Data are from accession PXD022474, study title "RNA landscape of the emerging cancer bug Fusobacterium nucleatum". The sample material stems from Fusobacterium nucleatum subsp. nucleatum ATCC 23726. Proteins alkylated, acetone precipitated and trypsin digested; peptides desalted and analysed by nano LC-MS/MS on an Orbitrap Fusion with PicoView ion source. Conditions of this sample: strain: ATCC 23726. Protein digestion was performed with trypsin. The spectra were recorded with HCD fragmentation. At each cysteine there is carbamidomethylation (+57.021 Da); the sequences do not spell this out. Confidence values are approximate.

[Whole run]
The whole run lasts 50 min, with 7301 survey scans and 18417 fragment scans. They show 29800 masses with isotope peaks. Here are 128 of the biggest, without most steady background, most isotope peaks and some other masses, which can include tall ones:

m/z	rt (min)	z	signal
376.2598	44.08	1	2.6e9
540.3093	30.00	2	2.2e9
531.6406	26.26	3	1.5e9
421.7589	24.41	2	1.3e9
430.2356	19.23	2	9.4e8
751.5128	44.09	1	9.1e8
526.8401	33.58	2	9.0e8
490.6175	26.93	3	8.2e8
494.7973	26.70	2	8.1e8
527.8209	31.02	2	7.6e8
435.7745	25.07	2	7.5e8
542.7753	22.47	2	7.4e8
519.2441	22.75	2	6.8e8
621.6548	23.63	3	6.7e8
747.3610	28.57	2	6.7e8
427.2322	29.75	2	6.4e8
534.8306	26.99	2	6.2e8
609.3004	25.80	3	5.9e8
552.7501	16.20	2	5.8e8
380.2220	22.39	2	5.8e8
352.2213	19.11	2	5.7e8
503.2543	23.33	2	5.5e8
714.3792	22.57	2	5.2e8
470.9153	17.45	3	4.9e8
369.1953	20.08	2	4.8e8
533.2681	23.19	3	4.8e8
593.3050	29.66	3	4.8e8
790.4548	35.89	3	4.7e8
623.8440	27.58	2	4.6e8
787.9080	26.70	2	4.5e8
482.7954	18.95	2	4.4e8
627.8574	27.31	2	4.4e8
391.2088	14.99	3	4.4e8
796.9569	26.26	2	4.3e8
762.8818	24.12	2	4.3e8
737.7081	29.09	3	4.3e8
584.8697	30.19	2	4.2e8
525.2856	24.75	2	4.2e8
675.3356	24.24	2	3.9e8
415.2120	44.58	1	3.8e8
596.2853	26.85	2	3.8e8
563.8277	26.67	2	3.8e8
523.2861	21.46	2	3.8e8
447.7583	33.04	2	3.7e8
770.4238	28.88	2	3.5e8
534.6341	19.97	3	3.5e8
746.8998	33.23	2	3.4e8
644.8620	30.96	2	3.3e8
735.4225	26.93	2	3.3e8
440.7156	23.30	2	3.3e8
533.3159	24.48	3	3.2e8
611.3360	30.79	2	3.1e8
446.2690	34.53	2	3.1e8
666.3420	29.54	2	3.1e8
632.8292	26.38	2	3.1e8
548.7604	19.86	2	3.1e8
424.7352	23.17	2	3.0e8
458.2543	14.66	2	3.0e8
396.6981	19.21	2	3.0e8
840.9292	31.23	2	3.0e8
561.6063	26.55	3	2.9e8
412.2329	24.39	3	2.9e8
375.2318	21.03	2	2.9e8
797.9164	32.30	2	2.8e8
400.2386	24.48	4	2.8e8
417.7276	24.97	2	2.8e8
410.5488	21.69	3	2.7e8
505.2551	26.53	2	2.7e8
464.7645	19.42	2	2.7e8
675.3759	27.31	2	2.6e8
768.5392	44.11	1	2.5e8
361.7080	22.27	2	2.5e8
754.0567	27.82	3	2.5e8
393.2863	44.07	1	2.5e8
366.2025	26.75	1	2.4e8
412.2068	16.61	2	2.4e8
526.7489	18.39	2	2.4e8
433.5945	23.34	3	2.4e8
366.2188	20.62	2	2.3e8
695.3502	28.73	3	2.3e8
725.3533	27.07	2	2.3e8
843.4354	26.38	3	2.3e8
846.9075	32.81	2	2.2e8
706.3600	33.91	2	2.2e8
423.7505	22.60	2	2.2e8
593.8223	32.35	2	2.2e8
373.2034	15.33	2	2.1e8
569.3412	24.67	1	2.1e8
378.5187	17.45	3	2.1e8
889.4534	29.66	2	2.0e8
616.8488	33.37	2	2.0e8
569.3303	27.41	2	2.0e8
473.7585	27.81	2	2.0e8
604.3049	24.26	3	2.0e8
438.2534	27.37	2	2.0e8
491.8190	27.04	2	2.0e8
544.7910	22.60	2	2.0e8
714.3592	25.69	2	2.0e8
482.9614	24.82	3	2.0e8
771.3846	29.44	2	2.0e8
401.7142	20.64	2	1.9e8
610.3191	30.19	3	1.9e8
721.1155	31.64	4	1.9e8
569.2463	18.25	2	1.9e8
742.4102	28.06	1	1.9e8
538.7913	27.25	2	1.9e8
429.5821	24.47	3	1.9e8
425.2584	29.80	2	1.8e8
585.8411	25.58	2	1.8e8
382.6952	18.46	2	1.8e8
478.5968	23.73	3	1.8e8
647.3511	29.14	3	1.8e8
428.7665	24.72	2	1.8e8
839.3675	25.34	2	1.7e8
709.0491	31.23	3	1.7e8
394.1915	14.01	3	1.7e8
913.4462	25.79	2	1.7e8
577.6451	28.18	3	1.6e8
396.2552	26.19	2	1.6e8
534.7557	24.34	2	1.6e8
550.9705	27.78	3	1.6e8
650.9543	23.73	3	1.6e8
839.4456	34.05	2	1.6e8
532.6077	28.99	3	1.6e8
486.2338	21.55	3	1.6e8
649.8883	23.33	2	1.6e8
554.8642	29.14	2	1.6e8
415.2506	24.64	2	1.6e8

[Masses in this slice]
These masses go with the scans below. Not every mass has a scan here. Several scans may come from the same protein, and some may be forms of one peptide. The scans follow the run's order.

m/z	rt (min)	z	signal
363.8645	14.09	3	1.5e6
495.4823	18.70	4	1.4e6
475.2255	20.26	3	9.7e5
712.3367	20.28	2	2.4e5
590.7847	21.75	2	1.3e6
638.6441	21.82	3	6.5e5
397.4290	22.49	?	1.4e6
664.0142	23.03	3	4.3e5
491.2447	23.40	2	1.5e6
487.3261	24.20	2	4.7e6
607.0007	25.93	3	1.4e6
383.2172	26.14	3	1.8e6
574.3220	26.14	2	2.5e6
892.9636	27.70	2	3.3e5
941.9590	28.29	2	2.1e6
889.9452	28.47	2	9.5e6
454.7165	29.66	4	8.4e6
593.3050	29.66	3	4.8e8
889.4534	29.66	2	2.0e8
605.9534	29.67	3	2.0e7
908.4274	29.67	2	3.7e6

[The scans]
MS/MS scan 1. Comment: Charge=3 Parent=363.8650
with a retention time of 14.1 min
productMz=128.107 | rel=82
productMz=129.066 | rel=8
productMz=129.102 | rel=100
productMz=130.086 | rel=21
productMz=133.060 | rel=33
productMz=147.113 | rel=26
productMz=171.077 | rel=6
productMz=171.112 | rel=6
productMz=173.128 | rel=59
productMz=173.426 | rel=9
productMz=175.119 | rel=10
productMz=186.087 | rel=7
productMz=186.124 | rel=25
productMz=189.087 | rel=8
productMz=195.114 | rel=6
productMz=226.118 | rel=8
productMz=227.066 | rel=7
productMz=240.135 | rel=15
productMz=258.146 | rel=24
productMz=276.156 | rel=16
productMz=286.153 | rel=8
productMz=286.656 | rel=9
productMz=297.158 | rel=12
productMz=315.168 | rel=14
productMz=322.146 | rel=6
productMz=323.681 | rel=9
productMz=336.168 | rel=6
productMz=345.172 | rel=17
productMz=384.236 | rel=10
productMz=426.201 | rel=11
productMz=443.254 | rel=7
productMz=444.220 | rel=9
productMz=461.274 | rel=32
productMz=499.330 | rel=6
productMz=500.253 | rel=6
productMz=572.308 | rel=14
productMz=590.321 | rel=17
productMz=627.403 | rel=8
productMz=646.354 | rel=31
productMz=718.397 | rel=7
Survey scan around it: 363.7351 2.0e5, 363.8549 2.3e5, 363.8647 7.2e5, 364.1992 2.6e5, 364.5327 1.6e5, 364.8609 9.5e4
What each peak is: 129.102 = y1-18 | 130.086 = y1-17 | 147.113 = y1 | 240.135 = b2-18 | 258.146 = b2 | 276.156 = y2 | 286.656 = b5(2+) | 572.308 = b5 | 718.397 = y6
Interpretation: KENISELEK [very likely]; KENLSEIEK [long shot]
Leucine and isoleucine cannot be told apart here.
From: Metal-dependent carboxypeptidase (taq, D5RE17)

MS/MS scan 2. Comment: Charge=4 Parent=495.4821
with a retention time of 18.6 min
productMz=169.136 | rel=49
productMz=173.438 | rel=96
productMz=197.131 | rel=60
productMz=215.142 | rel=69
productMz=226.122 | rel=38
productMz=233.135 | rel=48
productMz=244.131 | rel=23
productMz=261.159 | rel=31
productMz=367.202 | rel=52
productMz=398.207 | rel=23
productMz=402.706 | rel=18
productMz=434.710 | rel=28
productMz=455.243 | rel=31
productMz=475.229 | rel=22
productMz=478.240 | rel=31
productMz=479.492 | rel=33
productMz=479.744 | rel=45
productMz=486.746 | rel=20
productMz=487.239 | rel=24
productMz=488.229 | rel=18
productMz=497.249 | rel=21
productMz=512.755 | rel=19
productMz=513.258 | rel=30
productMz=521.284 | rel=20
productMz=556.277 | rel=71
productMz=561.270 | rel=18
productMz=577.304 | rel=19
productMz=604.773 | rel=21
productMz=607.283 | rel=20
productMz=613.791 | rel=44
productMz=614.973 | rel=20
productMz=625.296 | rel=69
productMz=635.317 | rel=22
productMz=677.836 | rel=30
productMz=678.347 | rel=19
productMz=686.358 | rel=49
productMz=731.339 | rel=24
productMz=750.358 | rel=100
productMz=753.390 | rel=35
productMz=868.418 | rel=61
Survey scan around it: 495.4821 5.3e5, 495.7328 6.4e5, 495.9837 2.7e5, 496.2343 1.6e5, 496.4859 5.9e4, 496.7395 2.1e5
What each peak is: 197.131 = b2-64 | 226.122 = internal-SGV-18 | 233.135 = a2 | 244.131 = internal-SGV | 367.202 = y3 | 398.207 = b4-64 | 434.710 = y7(2+) | 478.240 = y4-18 | 479.492 = prec-64(4+) | 479.744 = prec-64(4+) 13C | 512.755 = y9(2+) | 556.277 = y10(2+) | 604.773 = b11-18(2+) | 607.283 = y5-18 | 613.791 = y11(2+) | 625.296 = y5 | 677.836 = y12(2+) | 750.358 = y13-18(2+) | 753.390 = y6 | 868.418 = y7
Interpretation: M[+15.9949]INSYKDSGVDKEEGYK [very likely]
From: Phosphoribosylformylglycinamidine cyclo-ligase (purM, D5RA28)

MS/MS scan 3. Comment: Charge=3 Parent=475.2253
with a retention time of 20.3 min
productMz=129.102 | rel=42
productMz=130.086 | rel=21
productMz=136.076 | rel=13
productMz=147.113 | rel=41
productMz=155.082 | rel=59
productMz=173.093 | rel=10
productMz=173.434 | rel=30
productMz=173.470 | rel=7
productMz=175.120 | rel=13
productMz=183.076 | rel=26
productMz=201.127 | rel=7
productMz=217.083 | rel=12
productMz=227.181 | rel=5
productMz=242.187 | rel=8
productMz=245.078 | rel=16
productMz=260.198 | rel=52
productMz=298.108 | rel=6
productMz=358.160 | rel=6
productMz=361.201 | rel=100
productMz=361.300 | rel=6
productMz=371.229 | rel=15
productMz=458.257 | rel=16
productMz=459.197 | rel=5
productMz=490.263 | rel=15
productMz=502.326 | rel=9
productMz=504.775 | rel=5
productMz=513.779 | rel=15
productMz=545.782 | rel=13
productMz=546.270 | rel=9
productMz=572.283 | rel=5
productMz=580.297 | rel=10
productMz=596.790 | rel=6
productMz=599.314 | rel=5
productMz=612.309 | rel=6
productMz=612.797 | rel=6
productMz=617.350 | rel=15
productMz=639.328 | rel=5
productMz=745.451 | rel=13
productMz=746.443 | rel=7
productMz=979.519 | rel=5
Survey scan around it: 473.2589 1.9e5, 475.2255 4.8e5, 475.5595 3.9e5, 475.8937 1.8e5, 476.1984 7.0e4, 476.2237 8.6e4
What each peak is: 129.102 = y1-18 | 130.086 = y1-17 | 147.113 = y1 | 173.093 = a2 | 183.076 = b2-18 | 242.187 = y2-18 | 260.198 = y2 | 298.108 = b3-18 | 358.160 = internal-DIE | 371.229 = y3-18 | 490.263 = y8(2+) | 502.326 = y4 | 545.782 = y9-18(2+) | 546.270 = y9-17(2+) | 617.350 = y5 | 745.451 = y6 | 979.519 = y8
Interpretation: EADESM[+15.9949]KDIELK [near certain]
From: Outer membrane autotransporter barrel domain protein (HMPREF0397_1639, D5REK4)

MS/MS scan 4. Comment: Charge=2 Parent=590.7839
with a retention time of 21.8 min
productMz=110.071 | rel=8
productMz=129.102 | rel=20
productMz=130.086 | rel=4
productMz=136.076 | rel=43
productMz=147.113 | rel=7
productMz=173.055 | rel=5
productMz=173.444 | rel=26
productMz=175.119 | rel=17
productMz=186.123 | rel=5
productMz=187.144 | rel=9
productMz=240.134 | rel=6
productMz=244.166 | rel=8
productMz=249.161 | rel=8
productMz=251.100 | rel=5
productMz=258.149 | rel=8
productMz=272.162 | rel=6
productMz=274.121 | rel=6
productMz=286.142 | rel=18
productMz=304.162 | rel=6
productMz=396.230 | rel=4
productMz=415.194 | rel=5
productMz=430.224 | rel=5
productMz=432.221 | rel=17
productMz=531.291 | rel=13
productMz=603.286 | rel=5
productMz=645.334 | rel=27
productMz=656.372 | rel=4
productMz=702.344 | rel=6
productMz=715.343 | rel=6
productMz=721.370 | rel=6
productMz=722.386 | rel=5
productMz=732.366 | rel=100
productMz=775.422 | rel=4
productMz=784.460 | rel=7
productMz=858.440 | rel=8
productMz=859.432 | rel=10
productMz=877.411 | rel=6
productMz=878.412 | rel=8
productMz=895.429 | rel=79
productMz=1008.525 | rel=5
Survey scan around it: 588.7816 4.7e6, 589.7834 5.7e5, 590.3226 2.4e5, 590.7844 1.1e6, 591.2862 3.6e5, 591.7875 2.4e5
What each peak is: 136.076 = immonium Y | 173.055 = b2 | 175.119 = y1 | 258.149 = a3 | 286.142 = b3 | 304.162 = y2 | 415.194 = y3-17 | 432.221 = y3 | 531.291 = y4 | 645.334 = y5 | 715.343 = y6-17 | 732.366 = y6 | 877.411 = b8 | 895.429 = y7
Interpretation: GDIYSNVQER [near certain]
From: Outer membrane autotransporter barrel domain protein (HMPREF0397_1639, D5REK4)

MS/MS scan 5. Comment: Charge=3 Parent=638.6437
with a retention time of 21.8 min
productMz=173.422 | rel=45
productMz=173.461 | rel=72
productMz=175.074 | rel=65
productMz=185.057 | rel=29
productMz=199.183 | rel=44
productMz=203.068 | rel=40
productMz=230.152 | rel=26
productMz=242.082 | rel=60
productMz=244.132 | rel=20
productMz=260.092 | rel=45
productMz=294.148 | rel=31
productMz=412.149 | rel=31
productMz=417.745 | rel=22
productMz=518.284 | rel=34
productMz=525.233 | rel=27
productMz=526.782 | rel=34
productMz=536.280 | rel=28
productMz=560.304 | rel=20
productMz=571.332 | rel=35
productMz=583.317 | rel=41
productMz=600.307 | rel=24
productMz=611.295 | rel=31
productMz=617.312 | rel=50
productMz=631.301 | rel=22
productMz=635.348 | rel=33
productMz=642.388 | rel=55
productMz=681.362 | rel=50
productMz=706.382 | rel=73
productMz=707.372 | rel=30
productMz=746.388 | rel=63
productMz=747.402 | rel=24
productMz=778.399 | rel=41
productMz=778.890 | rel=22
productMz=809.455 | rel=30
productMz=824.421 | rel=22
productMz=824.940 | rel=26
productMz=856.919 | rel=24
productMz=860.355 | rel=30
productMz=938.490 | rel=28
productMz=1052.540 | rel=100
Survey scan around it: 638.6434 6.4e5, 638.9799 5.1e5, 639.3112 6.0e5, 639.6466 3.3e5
What each peak is: 175.074 = a2 | 185.057 = b2-18 | 203.068 = b2 | 230.152 = y2-64 | 242.082 = b3-18 | 244.132 = internal-SGV | 260.092 = b3 | 294.148 = y2 | 417.745 = y7(2+) | 536.280 = y4 | 583.317 = y10-18(2+) | 600.307 = y16(3+) | 617.312 = prec-64(3+) | 631.301 = b12-18(2+) | 635.348 = y5 | 642.388 = y6-64 | 706.382 = y6 | 778.399 = y13(2+) | 860.355 = b8
Interpretation: DSGVDKEEGYKAVELM[+15.9949]K [near certain]
From: Phosphoribosylformylglycinamidine cyclo-ligase (purM, D5RA28)

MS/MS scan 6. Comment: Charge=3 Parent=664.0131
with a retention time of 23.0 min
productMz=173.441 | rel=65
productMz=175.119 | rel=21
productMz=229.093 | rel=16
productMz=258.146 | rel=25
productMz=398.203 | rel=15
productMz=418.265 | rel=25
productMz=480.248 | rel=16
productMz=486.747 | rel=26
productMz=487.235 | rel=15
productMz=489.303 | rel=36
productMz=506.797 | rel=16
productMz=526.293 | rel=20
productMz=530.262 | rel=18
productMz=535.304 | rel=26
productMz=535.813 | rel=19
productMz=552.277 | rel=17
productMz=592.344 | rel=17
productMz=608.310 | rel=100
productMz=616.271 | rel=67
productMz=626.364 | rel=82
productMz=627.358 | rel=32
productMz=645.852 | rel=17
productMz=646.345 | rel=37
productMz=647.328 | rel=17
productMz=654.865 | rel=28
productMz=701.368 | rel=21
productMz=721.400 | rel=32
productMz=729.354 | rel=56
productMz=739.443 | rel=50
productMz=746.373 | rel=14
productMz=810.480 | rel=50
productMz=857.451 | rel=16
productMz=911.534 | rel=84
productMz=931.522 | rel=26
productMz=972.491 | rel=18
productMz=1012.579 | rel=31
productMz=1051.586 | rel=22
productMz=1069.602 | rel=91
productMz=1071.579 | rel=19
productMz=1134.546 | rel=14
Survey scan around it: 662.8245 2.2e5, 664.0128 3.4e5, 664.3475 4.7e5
What each peak is: 486.747 = b8(2+) | 487.235 = b4 | 530.262 = b9(2+) | 608.310 = y5 | 616.271 = b5 | 701.368 = a6 | 721.400 = y6 | 729.354 = b6 | 857.451 = b7 | 931.522 = y8 | 972.491 = b8
Interpretation: RENSEIKDSPIIPNSYK [near certain]
From: Polysaccharide chain length determinant N-terminal domain-containing protein (HMPREF0397_1961, D5RFH6)

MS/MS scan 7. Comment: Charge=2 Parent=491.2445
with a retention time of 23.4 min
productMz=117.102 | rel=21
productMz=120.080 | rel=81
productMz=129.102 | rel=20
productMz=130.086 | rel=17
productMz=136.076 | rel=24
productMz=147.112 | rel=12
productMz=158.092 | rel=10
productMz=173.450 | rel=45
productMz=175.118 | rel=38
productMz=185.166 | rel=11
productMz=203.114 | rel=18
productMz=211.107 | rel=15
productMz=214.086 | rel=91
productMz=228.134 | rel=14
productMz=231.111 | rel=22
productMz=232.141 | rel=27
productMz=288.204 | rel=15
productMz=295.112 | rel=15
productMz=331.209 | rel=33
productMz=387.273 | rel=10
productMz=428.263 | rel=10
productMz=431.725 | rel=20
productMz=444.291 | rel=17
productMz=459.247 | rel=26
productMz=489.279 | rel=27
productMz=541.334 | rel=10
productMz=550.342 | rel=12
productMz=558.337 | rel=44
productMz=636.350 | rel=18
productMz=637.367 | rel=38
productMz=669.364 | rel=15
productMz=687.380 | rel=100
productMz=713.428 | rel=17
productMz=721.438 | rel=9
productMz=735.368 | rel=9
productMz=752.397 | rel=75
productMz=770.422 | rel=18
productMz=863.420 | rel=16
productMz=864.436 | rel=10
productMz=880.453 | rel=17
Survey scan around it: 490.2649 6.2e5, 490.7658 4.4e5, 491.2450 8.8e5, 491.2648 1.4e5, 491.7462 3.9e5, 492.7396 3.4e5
What each peak is: 120.080 = immonium F | 158.092 = y1-17 | 175.118 = y1 | 231.111 = b2-64 | 232.141 = y2 | 295.112 = b2 | 331.209 = y3 | 444.291 = y4 | 459.247 = prec-64(2+) | 558.337 = y5 | 669.364 = y6-18 | 687.380 = y6
Interpretation: FM[+15.9949]ENIVGR [near certain]
From: Metal-dependent carboxypeptidase (taq, D5RE17)
Likely also present: VQDSYVLR [z=2] - 228.134 = b2 | 288.204 = y2 | 387.273 = y3 | 637.367 = y5 | 752.397 = y6 | 880.453 = y7

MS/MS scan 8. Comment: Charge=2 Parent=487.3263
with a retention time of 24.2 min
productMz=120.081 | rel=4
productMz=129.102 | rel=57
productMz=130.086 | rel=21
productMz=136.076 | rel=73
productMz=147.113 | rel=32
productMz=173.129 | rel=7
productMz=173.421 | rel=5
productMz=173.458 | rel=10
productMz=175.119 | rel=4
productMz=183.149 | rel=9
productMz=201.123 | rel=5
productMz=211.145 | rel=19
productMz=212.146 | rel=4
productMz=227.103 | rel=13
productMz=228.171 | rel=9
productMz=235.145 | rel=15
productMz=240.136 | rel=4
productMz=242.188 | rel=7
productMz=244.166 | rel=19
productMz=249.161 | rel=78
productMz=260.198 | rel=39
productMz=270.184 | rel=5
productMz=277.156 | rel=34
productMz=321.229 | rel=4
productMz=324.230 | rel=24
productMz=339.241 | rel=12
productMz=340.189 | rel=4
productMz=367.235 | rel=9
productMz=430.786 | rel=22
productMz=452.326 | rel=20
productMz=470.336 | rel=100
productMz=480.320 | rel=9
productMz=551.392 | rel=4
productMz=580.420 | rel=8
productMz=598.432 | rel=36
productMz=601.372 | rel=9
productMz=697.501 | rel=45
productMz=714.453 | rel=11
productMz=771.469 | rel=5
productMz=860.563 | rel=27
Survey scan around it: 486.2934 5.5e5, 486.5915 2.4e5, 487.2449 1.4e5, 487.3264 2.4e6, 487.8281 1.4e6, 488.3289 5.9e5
What each peak is: 129.102 = y1-18 | 130.086 = y1-17 | 136.076 = immonium Y | 147.113 = y1 | 183.149 = internal-PI-28 | 211.145 = internal-PI | 228.171 = internal-VK | 242.188 = y2-18 | 249.161 = a2 | 260.198 = y2 | 277.156 = b2 | 324.230 = internal-PIL | 339.241 = internal-KPI | 430.786 = y7(2+) | 452.326 = y4-18 | 470.336 = y4 | 598.432 = y5 | 601.372 = b5 | 697.501 = y6 | 714.453 = b6 | 860.563 = y7
Interpretation: IYVKPILK [near certain]
From: Phosphoribosylformylglycinamidine cyclo-ligase (purM, D5RA28)

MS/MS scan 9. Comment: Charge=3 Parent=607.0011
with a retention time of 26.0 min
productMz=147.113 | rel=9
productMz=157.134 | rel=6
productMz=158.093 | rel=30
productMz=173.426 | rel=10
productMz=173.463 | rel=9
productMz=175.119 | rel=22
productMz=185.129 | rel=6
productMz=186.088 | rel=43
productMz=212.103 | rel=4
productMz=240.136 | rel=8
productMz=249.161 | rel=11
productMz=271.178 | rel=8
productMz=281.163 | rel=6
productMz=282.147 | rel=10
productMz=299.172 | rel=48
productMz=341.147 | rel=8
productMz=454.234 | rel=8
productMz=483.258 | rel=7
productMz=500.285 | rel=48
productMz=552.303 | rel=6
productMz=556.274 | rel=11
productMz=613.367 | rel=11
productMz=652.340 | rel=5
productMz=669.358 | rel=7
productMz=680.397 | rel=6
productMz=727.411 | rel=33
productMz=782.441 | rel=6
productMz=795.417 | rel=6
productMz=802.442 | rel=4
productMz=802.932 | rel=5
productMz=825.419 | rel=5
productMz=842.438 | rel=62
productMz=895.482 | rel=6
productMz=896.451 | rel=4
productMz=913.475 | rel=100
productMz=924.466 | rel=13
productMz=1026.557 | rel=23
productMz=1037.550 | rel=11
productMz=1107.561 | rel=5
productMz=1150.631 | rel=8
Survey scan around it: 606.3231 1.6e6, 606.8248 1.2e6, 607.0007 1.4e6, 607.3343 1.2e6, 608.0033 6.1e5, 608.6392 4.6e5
What each peak is: 147.113 = y1 | 552.303 = y4 | 556.274 = b5 | 669.358 = b6 | 680.397 = y5 | 782.441 = b7 | 795.417 = y6 | 924.466 = y7 | 1037.550 = y8 | 1150.631 = y9
Interpretation: KSPNEILLEDKYLEK [very likely]
From: Polysaccharide chain length determinant N-terminal domain-containing protein (HMPREF0397_1961, D5RFH6)
Likely also present: NALANNIPIDR [z=2] - 175.119 = y1 | 186.088 = b2 | 299.172 = b3 | 500.285 = y4 | 613.367 = y5 | 727.411 = y6

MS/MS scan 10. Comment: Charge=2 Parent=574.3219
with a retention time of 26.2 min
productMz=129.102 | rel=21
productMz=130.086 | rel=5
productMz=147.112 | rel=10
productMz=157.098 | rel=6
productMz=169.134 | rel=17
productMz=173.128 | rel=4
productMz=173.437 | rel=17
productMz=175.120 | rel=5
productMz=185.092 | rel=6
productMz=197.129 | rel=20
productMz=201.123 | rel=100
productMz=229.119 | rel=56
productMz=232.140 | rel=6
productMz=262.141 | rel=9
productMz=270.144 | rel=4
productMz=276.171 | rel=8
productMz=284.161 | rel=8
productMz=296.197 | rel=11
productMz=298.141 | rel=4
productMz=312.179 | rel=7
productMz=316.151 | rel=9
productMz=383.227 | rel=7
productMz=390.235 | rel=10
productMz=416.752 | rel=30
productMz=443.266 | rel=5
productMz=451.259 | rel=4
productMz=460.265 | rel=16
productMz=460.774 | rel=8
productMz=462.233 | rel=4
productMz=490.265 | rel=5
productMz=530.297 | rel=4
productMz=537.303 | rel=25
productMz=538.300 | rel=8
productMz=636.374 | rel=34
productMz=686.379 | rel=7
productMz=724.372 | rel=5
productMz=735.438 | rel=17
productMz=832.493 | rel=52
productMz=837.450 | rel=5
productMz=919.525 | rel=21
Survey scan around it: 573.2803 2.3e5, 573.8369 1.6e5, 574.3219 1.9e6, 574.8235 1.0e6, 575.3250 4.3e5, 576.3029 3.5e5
What each peak is: 129.102 = y1-18 | 130.086 = y1-17 | 147.112 = y1 | 157.098 = internal-SP-28 | 169.134 = internal-PV-28 | 185.092 = internal-SP | 197.129 = internal-PV | 201.123 = a2 | 229.119 = b2 | 262.141 = y2 | 276.171 = internal-FK | 284.161 = internal-SPV | 296.197 = internal-PVV | 298.141 = b3-18 | 316.151 = b3 | 383.227 = internal-SPVV | 390.235 = y3 | 416.752 = y7(2+) | 443.266 = internal-PVVF | 451.259 = y8-18(2+) | 460.265 = y8(2+) | 490.265 = internal-VFKD | 537.303 = y4 | 636.374 = y5 | 735.438 = y6 | 832.493 = y7 | 919.525 = y8
Interpretation: DLSPVVFKDK [near certain]
From: Phosphoribosylformylglycinamidine cyclo-ligase (purM, D5RA28)

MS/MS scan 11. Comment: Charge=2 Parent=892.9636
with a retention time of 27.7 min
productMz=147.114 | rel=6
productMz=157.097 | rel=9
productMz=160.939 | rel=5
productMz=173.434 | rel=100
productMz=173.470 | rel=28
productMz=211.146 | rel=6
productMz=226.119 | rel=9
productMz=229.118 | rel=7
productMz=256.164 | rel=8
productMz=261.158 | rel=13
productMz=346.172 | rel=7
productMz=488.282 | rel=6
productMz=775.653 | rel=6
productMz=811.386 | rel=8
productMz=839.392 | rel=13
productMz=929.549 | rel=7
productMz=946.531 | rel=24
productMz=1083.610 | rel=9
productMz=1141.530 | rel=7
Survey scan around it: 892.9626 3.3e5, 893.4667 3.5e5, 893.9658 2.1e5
What each peak is: 147.114 = y1 | 157.097 = b2 | 256.164 = b3 | 261.158 = y2 | 488.282 = y4 | 811.386 = b15-17(2+) | 839.392 = b8 | 946.531 = y8 | 1083.610 = y9
Interpretation: GVVETSEHPFTLNLNK [very likely]
From: Metal-dependent carboxypeptidase (taq, D5RE17)

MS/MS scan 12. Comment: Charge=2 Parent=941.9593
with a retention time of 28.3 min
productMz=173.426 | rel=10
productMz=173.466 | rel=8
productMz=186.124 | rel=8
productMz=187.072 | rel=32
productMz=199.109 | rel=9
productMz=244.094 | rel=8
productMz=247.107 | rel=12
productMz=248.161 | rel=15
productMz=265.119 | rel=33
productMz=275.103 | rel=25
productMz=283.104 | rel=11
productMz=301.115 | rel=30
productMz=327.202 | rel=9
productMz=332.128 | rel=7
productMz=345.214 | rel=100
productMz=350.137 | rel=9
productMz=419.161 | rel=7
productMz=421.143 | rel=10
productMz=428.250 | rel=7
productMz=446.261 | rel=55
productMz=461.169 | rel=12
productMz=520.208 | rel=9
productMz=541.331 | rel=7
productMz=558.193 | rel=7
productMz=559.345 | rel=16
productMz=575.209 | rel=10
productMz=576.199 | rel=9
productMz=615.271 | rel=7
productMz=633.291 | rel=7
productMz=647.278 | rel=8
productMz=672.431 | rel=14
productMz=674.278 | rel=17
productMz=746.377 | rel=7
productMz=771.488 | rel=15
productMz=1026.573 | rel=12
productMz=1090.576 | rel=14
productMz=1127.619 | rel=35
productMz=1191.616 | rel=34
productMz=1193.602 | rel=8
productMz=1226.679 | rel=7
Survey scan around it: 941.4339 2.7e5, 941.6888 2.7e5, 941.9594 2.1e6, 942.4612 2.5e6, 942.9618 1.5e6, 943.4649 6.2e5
What each peak is: 187.072 = internal-GE | 199.109 = internal-TP | 244.094 = internal-EN | 248.161 = y2 | 265.119 = a2 | 275.103 = b2-18 | 283.104 = internal-GEN-18 | 301.115 = internal-GEN | 327.202 = y3-18 | 332.128 = b3-18 | 345.214 = y3 | 350.137 = b3 | 419.161 = internal-M[+15.9949]GDV | 428.250 = y4-18 | 446.261 = y4 | 461.169 = b4-18 | 541.331 = y5-18 | 559.345 = y5 | 575.209 = b5-18 | 576.199 = b5-17 | 672.431 = y6 | 674.278 = b6-18 | 771.488 = y7 | 1090.576 = y10 | 1191.616 = y11
Interpretation: EYGENVTM[+15.9949]GDVLLTPTK [near certain]
From: Phosphoribosylformylglycinamidine cyclo-ligase (purM, D5RA28)

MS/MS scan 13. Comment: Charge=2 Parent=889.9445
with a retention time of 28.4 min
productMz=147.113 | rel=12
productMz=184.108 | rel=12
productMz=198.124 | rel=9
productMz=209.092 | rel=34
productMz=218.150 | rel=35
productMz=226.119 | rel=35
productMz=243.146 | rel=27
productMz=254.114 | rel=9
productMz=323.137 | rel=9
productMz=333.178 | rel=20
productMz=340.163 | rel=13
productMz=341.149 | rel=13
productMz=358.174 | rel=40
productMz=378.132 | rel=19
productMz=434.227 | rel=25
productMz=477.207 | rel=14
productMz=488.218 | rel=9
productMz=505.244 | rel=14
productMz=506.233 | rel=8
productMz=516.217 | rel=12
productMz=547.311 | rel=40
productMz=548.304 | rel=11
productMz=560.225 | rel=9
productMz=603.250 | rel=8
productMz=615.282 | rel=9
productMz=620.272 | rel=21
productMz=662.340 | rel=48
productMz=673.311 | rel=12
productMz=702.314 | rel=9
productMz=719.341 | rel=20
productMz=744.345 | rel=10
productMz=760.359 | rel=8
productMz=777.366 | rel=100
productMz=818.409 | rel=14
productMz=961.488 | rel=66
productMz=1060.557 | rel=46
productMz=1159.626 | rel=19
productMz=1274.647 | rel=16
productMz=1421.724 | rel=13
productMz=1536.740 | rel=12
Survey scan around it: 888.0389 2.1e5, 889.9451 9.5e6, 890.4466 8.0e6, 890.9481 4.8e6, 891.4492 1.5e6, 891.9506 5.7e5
What each peak is: 147.113 = y1 | 218.150 = y2 | 226.119 = b2-17 | 243.146 = b2 | 333.178 = y3 | 340.163 = b3-18 | 341.149 = b3-17 | 358.174 = b3 | 378.132 = internal-DFD | 434.227 = y4 | 488.218 = b4-17 | 505.244 = b4 | 547.311 = y5 | 603.250 = b5-17 | 620.272 = b5 | 662.340 = y6 | 702.314 = b6-17 | 719.341 = b6 | 760.359 = y14-17(2+) | 777.366 = y7 | 818.409 = b7 | 961.488 = y9 | 1060.557 = y10 | 1159.626 = y11 | 1274.647 = y12 | 1421.724 = y13 | 1536.740 = y14
Interpretation: NKDFDVVAIN[+0.9840]DLTDAK [near certain]
From: Glyceraldehyde-3-phosphate dehydrogenase (gap, D5RAR0)

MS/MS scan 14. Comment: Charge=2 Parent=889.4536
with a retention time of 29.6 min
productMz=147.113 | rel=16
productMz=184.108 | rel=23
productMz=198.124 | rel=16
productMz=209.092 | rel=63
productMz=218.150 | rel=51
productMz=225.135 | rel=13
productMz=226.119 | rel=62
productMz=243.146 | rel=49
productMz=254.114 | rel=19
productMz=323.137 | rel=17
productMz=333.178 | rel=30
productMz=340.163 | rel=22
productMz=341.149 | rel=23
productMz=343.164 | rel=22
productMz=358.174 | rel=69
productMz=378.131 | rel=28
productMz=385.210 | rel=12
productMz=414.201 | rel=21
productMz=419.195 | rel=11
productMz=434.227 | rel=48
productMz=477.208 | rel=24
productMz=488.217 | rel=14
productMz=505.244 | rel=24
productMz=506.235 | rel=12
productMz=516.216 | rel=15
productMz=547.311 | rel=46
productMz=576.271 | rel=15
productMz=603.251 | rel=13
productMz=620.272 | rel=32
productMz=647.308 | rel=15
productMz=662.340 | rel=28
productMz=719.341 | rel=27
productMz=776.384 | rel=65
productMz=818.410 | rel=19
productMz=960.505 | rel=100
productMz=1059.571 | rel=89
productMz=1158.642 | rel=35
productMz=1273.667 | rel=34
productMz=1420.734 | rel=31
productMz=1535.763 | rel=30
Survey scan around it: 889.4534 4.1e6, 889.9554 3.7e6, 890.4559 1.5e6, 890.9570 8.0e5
Against scan 13, the neutral mass is about 0.98 Da lighter. The peaks in common include scan 13's b6, b7, y1, y2, y3, y4, y5 and y6. Shifted by that mass: that scan's y7 to 776.384, y9 to 960.505, y10 to 1059.571, y11 to 1158.642, y12 to 1273.667.
What each peak is: 147.113 = y1 | 218.150 = y2 | 225.135 = b2-18 | 226.119 = b2-17 | 243.146 = b2 | 333.178 = y3 | 340.163 = b3-18 | 341.149 = b3-17 | 343.164 = internal-IND | 358.174 = b3 | 378.131 = internal-DFD | 385.210 = internal-DVVA | 414.201 = internal-AIND | 434.227 = y4 | 488.217 = b4-17 | 505.244 = b4 | 547.311 = y5 | 603.251 = b5-17 | 620.272 = b5 | 662.340 = y6 | 719.341 = b6 | 776.384 = y7 | 818.410 = b7 | 960.505 = y9 | 1059.571 = y10 | 1158.642 = y11 | 1273.667 = y12 | 1420.734 = y13 | 1535.763 = y14
Interpretation: NKDFDVVAINDLTDAK [near certain]
From: Glyceraldehyde-3-phosphate dehydrogenase (gap, D5RAR0)

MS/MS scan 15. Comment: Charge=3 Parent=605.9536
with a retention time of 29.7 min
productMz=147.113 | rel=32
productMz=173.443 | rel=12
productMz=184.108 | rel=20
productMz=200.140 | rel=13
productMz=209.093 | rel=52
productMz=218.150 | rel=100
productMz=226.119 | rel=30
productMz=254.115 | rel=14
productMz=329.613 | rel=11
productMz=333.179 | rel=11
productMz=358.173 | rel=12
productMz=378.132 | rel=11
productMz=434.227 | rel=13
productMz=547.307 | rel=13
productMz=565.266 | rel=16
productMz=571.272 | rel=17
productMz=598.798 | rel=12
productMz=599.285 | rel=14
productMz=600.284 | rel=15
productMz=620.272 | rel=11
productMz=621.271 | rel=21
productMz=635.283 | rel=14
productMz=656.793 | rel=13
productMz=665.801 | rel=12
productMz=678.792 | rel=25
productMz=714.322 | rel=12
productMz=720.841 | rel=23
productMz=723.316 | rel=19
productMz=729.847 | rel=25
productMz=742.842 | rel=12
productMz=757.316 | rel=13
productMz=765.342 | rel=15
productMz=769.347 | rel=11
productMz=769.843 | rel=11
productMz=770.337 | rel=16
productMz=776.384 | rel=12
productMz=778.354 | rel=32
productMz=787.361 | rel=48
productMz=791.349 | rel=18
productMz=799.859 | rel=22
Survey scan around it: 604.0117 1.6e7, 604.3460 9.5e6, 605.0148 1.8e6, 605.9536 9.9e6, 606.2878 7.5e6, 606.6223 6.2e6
Compared with scan 14, this peptide measures about 37.95 Da heavier. Recurring here: scan 14's b3, b5, y1, y2, y3, y4 and y5.
What each peak is: 147.113 = y1 | 200.140 = y2-18 | 218.150 = y2 | 226.119 = b2-17 | 333.179 = y3 | 358.173 = b3 | 378.132 = internal-DFD | 434.227 = y4 | 547.307 = y5 | 598.798 = y11(2+) | 600.284 = prec-17(3+) | 620.272 = b5 | 635.283 = b11(2+) | 720.841 = y13-18(2+) | 729.847 = y13(2+) | 778.354 = y14-18(2+) | 787.361 = y14(2+) | 791.349 = b14-17(2+) | 799.859 = b14(2+)
Interpretation: NKDFDVVAINDLTDAK with a calcium ion in place of two protons (+37.947 Da) (unlocalised) [very likely]
From: Glyceraldehyde-3-phosphate dehydrogenase (gap, D5RAR0)

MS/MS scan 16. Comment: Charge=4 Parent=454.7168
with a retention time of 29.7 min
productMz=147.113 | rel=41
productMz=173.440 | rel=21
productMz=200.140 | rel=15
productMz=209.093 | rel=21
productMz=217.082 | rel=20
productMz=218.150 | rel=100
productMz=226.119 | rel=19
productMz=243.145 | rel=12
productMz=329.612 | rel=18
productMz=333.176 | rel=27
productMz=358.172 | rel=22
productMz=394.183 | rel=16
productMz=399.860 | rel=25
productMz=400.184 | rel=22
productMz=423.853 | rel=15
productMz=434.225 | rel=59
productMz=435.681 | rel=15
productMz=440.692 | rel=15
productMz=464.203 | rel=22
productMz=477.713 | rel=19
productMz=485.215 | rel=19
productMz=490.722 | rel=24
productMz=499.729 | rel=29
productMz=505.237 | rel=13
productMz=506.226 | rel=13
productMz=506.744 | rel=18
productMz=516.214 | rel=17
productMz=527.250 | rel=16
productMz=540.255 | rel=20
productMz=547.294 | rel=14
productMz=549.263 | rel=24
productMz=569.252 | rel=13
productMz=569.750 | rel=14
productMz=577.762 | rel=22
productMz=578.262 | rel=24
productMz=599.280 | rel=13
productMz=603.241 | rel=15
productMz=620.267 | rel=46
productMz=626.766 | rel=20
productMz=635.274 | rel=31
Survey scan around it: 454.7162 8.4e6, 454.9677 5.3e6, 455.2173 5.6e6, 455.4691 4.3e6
What each peak is: no ion series assigned
Interpretation: no confident match

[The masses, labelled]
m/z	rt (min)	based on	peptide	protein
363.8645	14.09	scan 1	KENISELEK	taq
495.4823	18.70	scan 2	M[+15.9949]INSYKDSGVDKEEGYK	purM
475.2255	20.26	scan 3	EADESM[+15.9949]KDIELK	Outer membrane autotransporter barrel domain protein (D5REK4)
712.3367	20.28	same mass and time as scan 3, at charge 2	EADESM[+15.9949]KDIELK	Outer membrane autotransporter barrel domain protein (D5REK4)
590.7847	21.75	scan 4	GDIYSNVQER	Outer membrane autotransporter barrel domain protein (D5REK4)
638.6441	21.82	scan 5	DSGVDKEEGYKAVELM[+15.9949]K	purM
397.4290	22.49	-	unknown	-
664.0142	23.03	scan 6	RENSEIKDSPIIPNSYK	Polysaccharide chain length determinant N-terminal domain-containing protein (D5RFH6)
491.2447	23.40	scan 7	FM[+15.9949]ENIVGR	taq
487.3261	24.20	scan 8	IYVKPILK	purM
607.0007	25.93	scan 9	KSPNEILLEDKYLEK	Polysaccharide chain length determinant N-terminal domain-containing protein (D5RFH6)
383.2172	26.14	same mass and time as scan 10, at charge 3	DLSPVVFKDK	purM
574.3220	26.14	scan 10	DLSPVVFKDK	purM
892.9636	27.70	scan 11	GVVETSEHPFTLNLNK	taq
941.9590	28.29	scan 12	EYGENVTM[+15.9949]GDVLLTPTK	purM
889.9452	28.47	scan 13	NKDFDVVAIN[+0.9840]DLTDAK	gap
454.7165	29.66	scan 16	unknown	-
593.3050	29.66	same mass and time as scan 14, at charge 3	NKDFDVVAINDLTDAK	gap
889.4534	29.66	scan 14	NKDFDVVAINDLTDAK	gap
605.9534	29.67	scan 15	NKDFDVVAINDLTDAK with a calcium ion in place of two protons (+37.947 Da) (unlocalised)	gap
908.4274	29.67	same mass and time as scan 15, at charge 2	NKDFDVVAINDLTDAK with a calcium ion in place of two protons (+37.947 Da) (unlocalised)	gap

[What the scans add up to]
- Scans 1, 7 and 11: 3 peptides of Metal-dependent carboxypeptidase (taq, D5RE17). These scans cover residues 69-77, 224-239 and 297-304 of its 496 residues.
- Scans 2, 5, 8, 10 and 12: 5 peptides of Phosphoribosylformylglycinamidine cyclo-ligase (purM, D5RA28). These scans cover residues 1-23, 207-231 and 260-269 of its 339 residues.
- Scans 3 and 4: 2 peptides of Outer membrane autotransporter barrel domain protein (HMPREF0397_1639, D5REK4). These scans cover residues 69-80 and 3142-3151 of its 3461 residues.
- Scans 6 and 9: 2 peptides of Polysaccharide chain length determinant N-terminal domain-containing protein (HMPREF0397_1961, D5RFH6). These scans cover residues 87-101 and 142-158 of its 330 residues.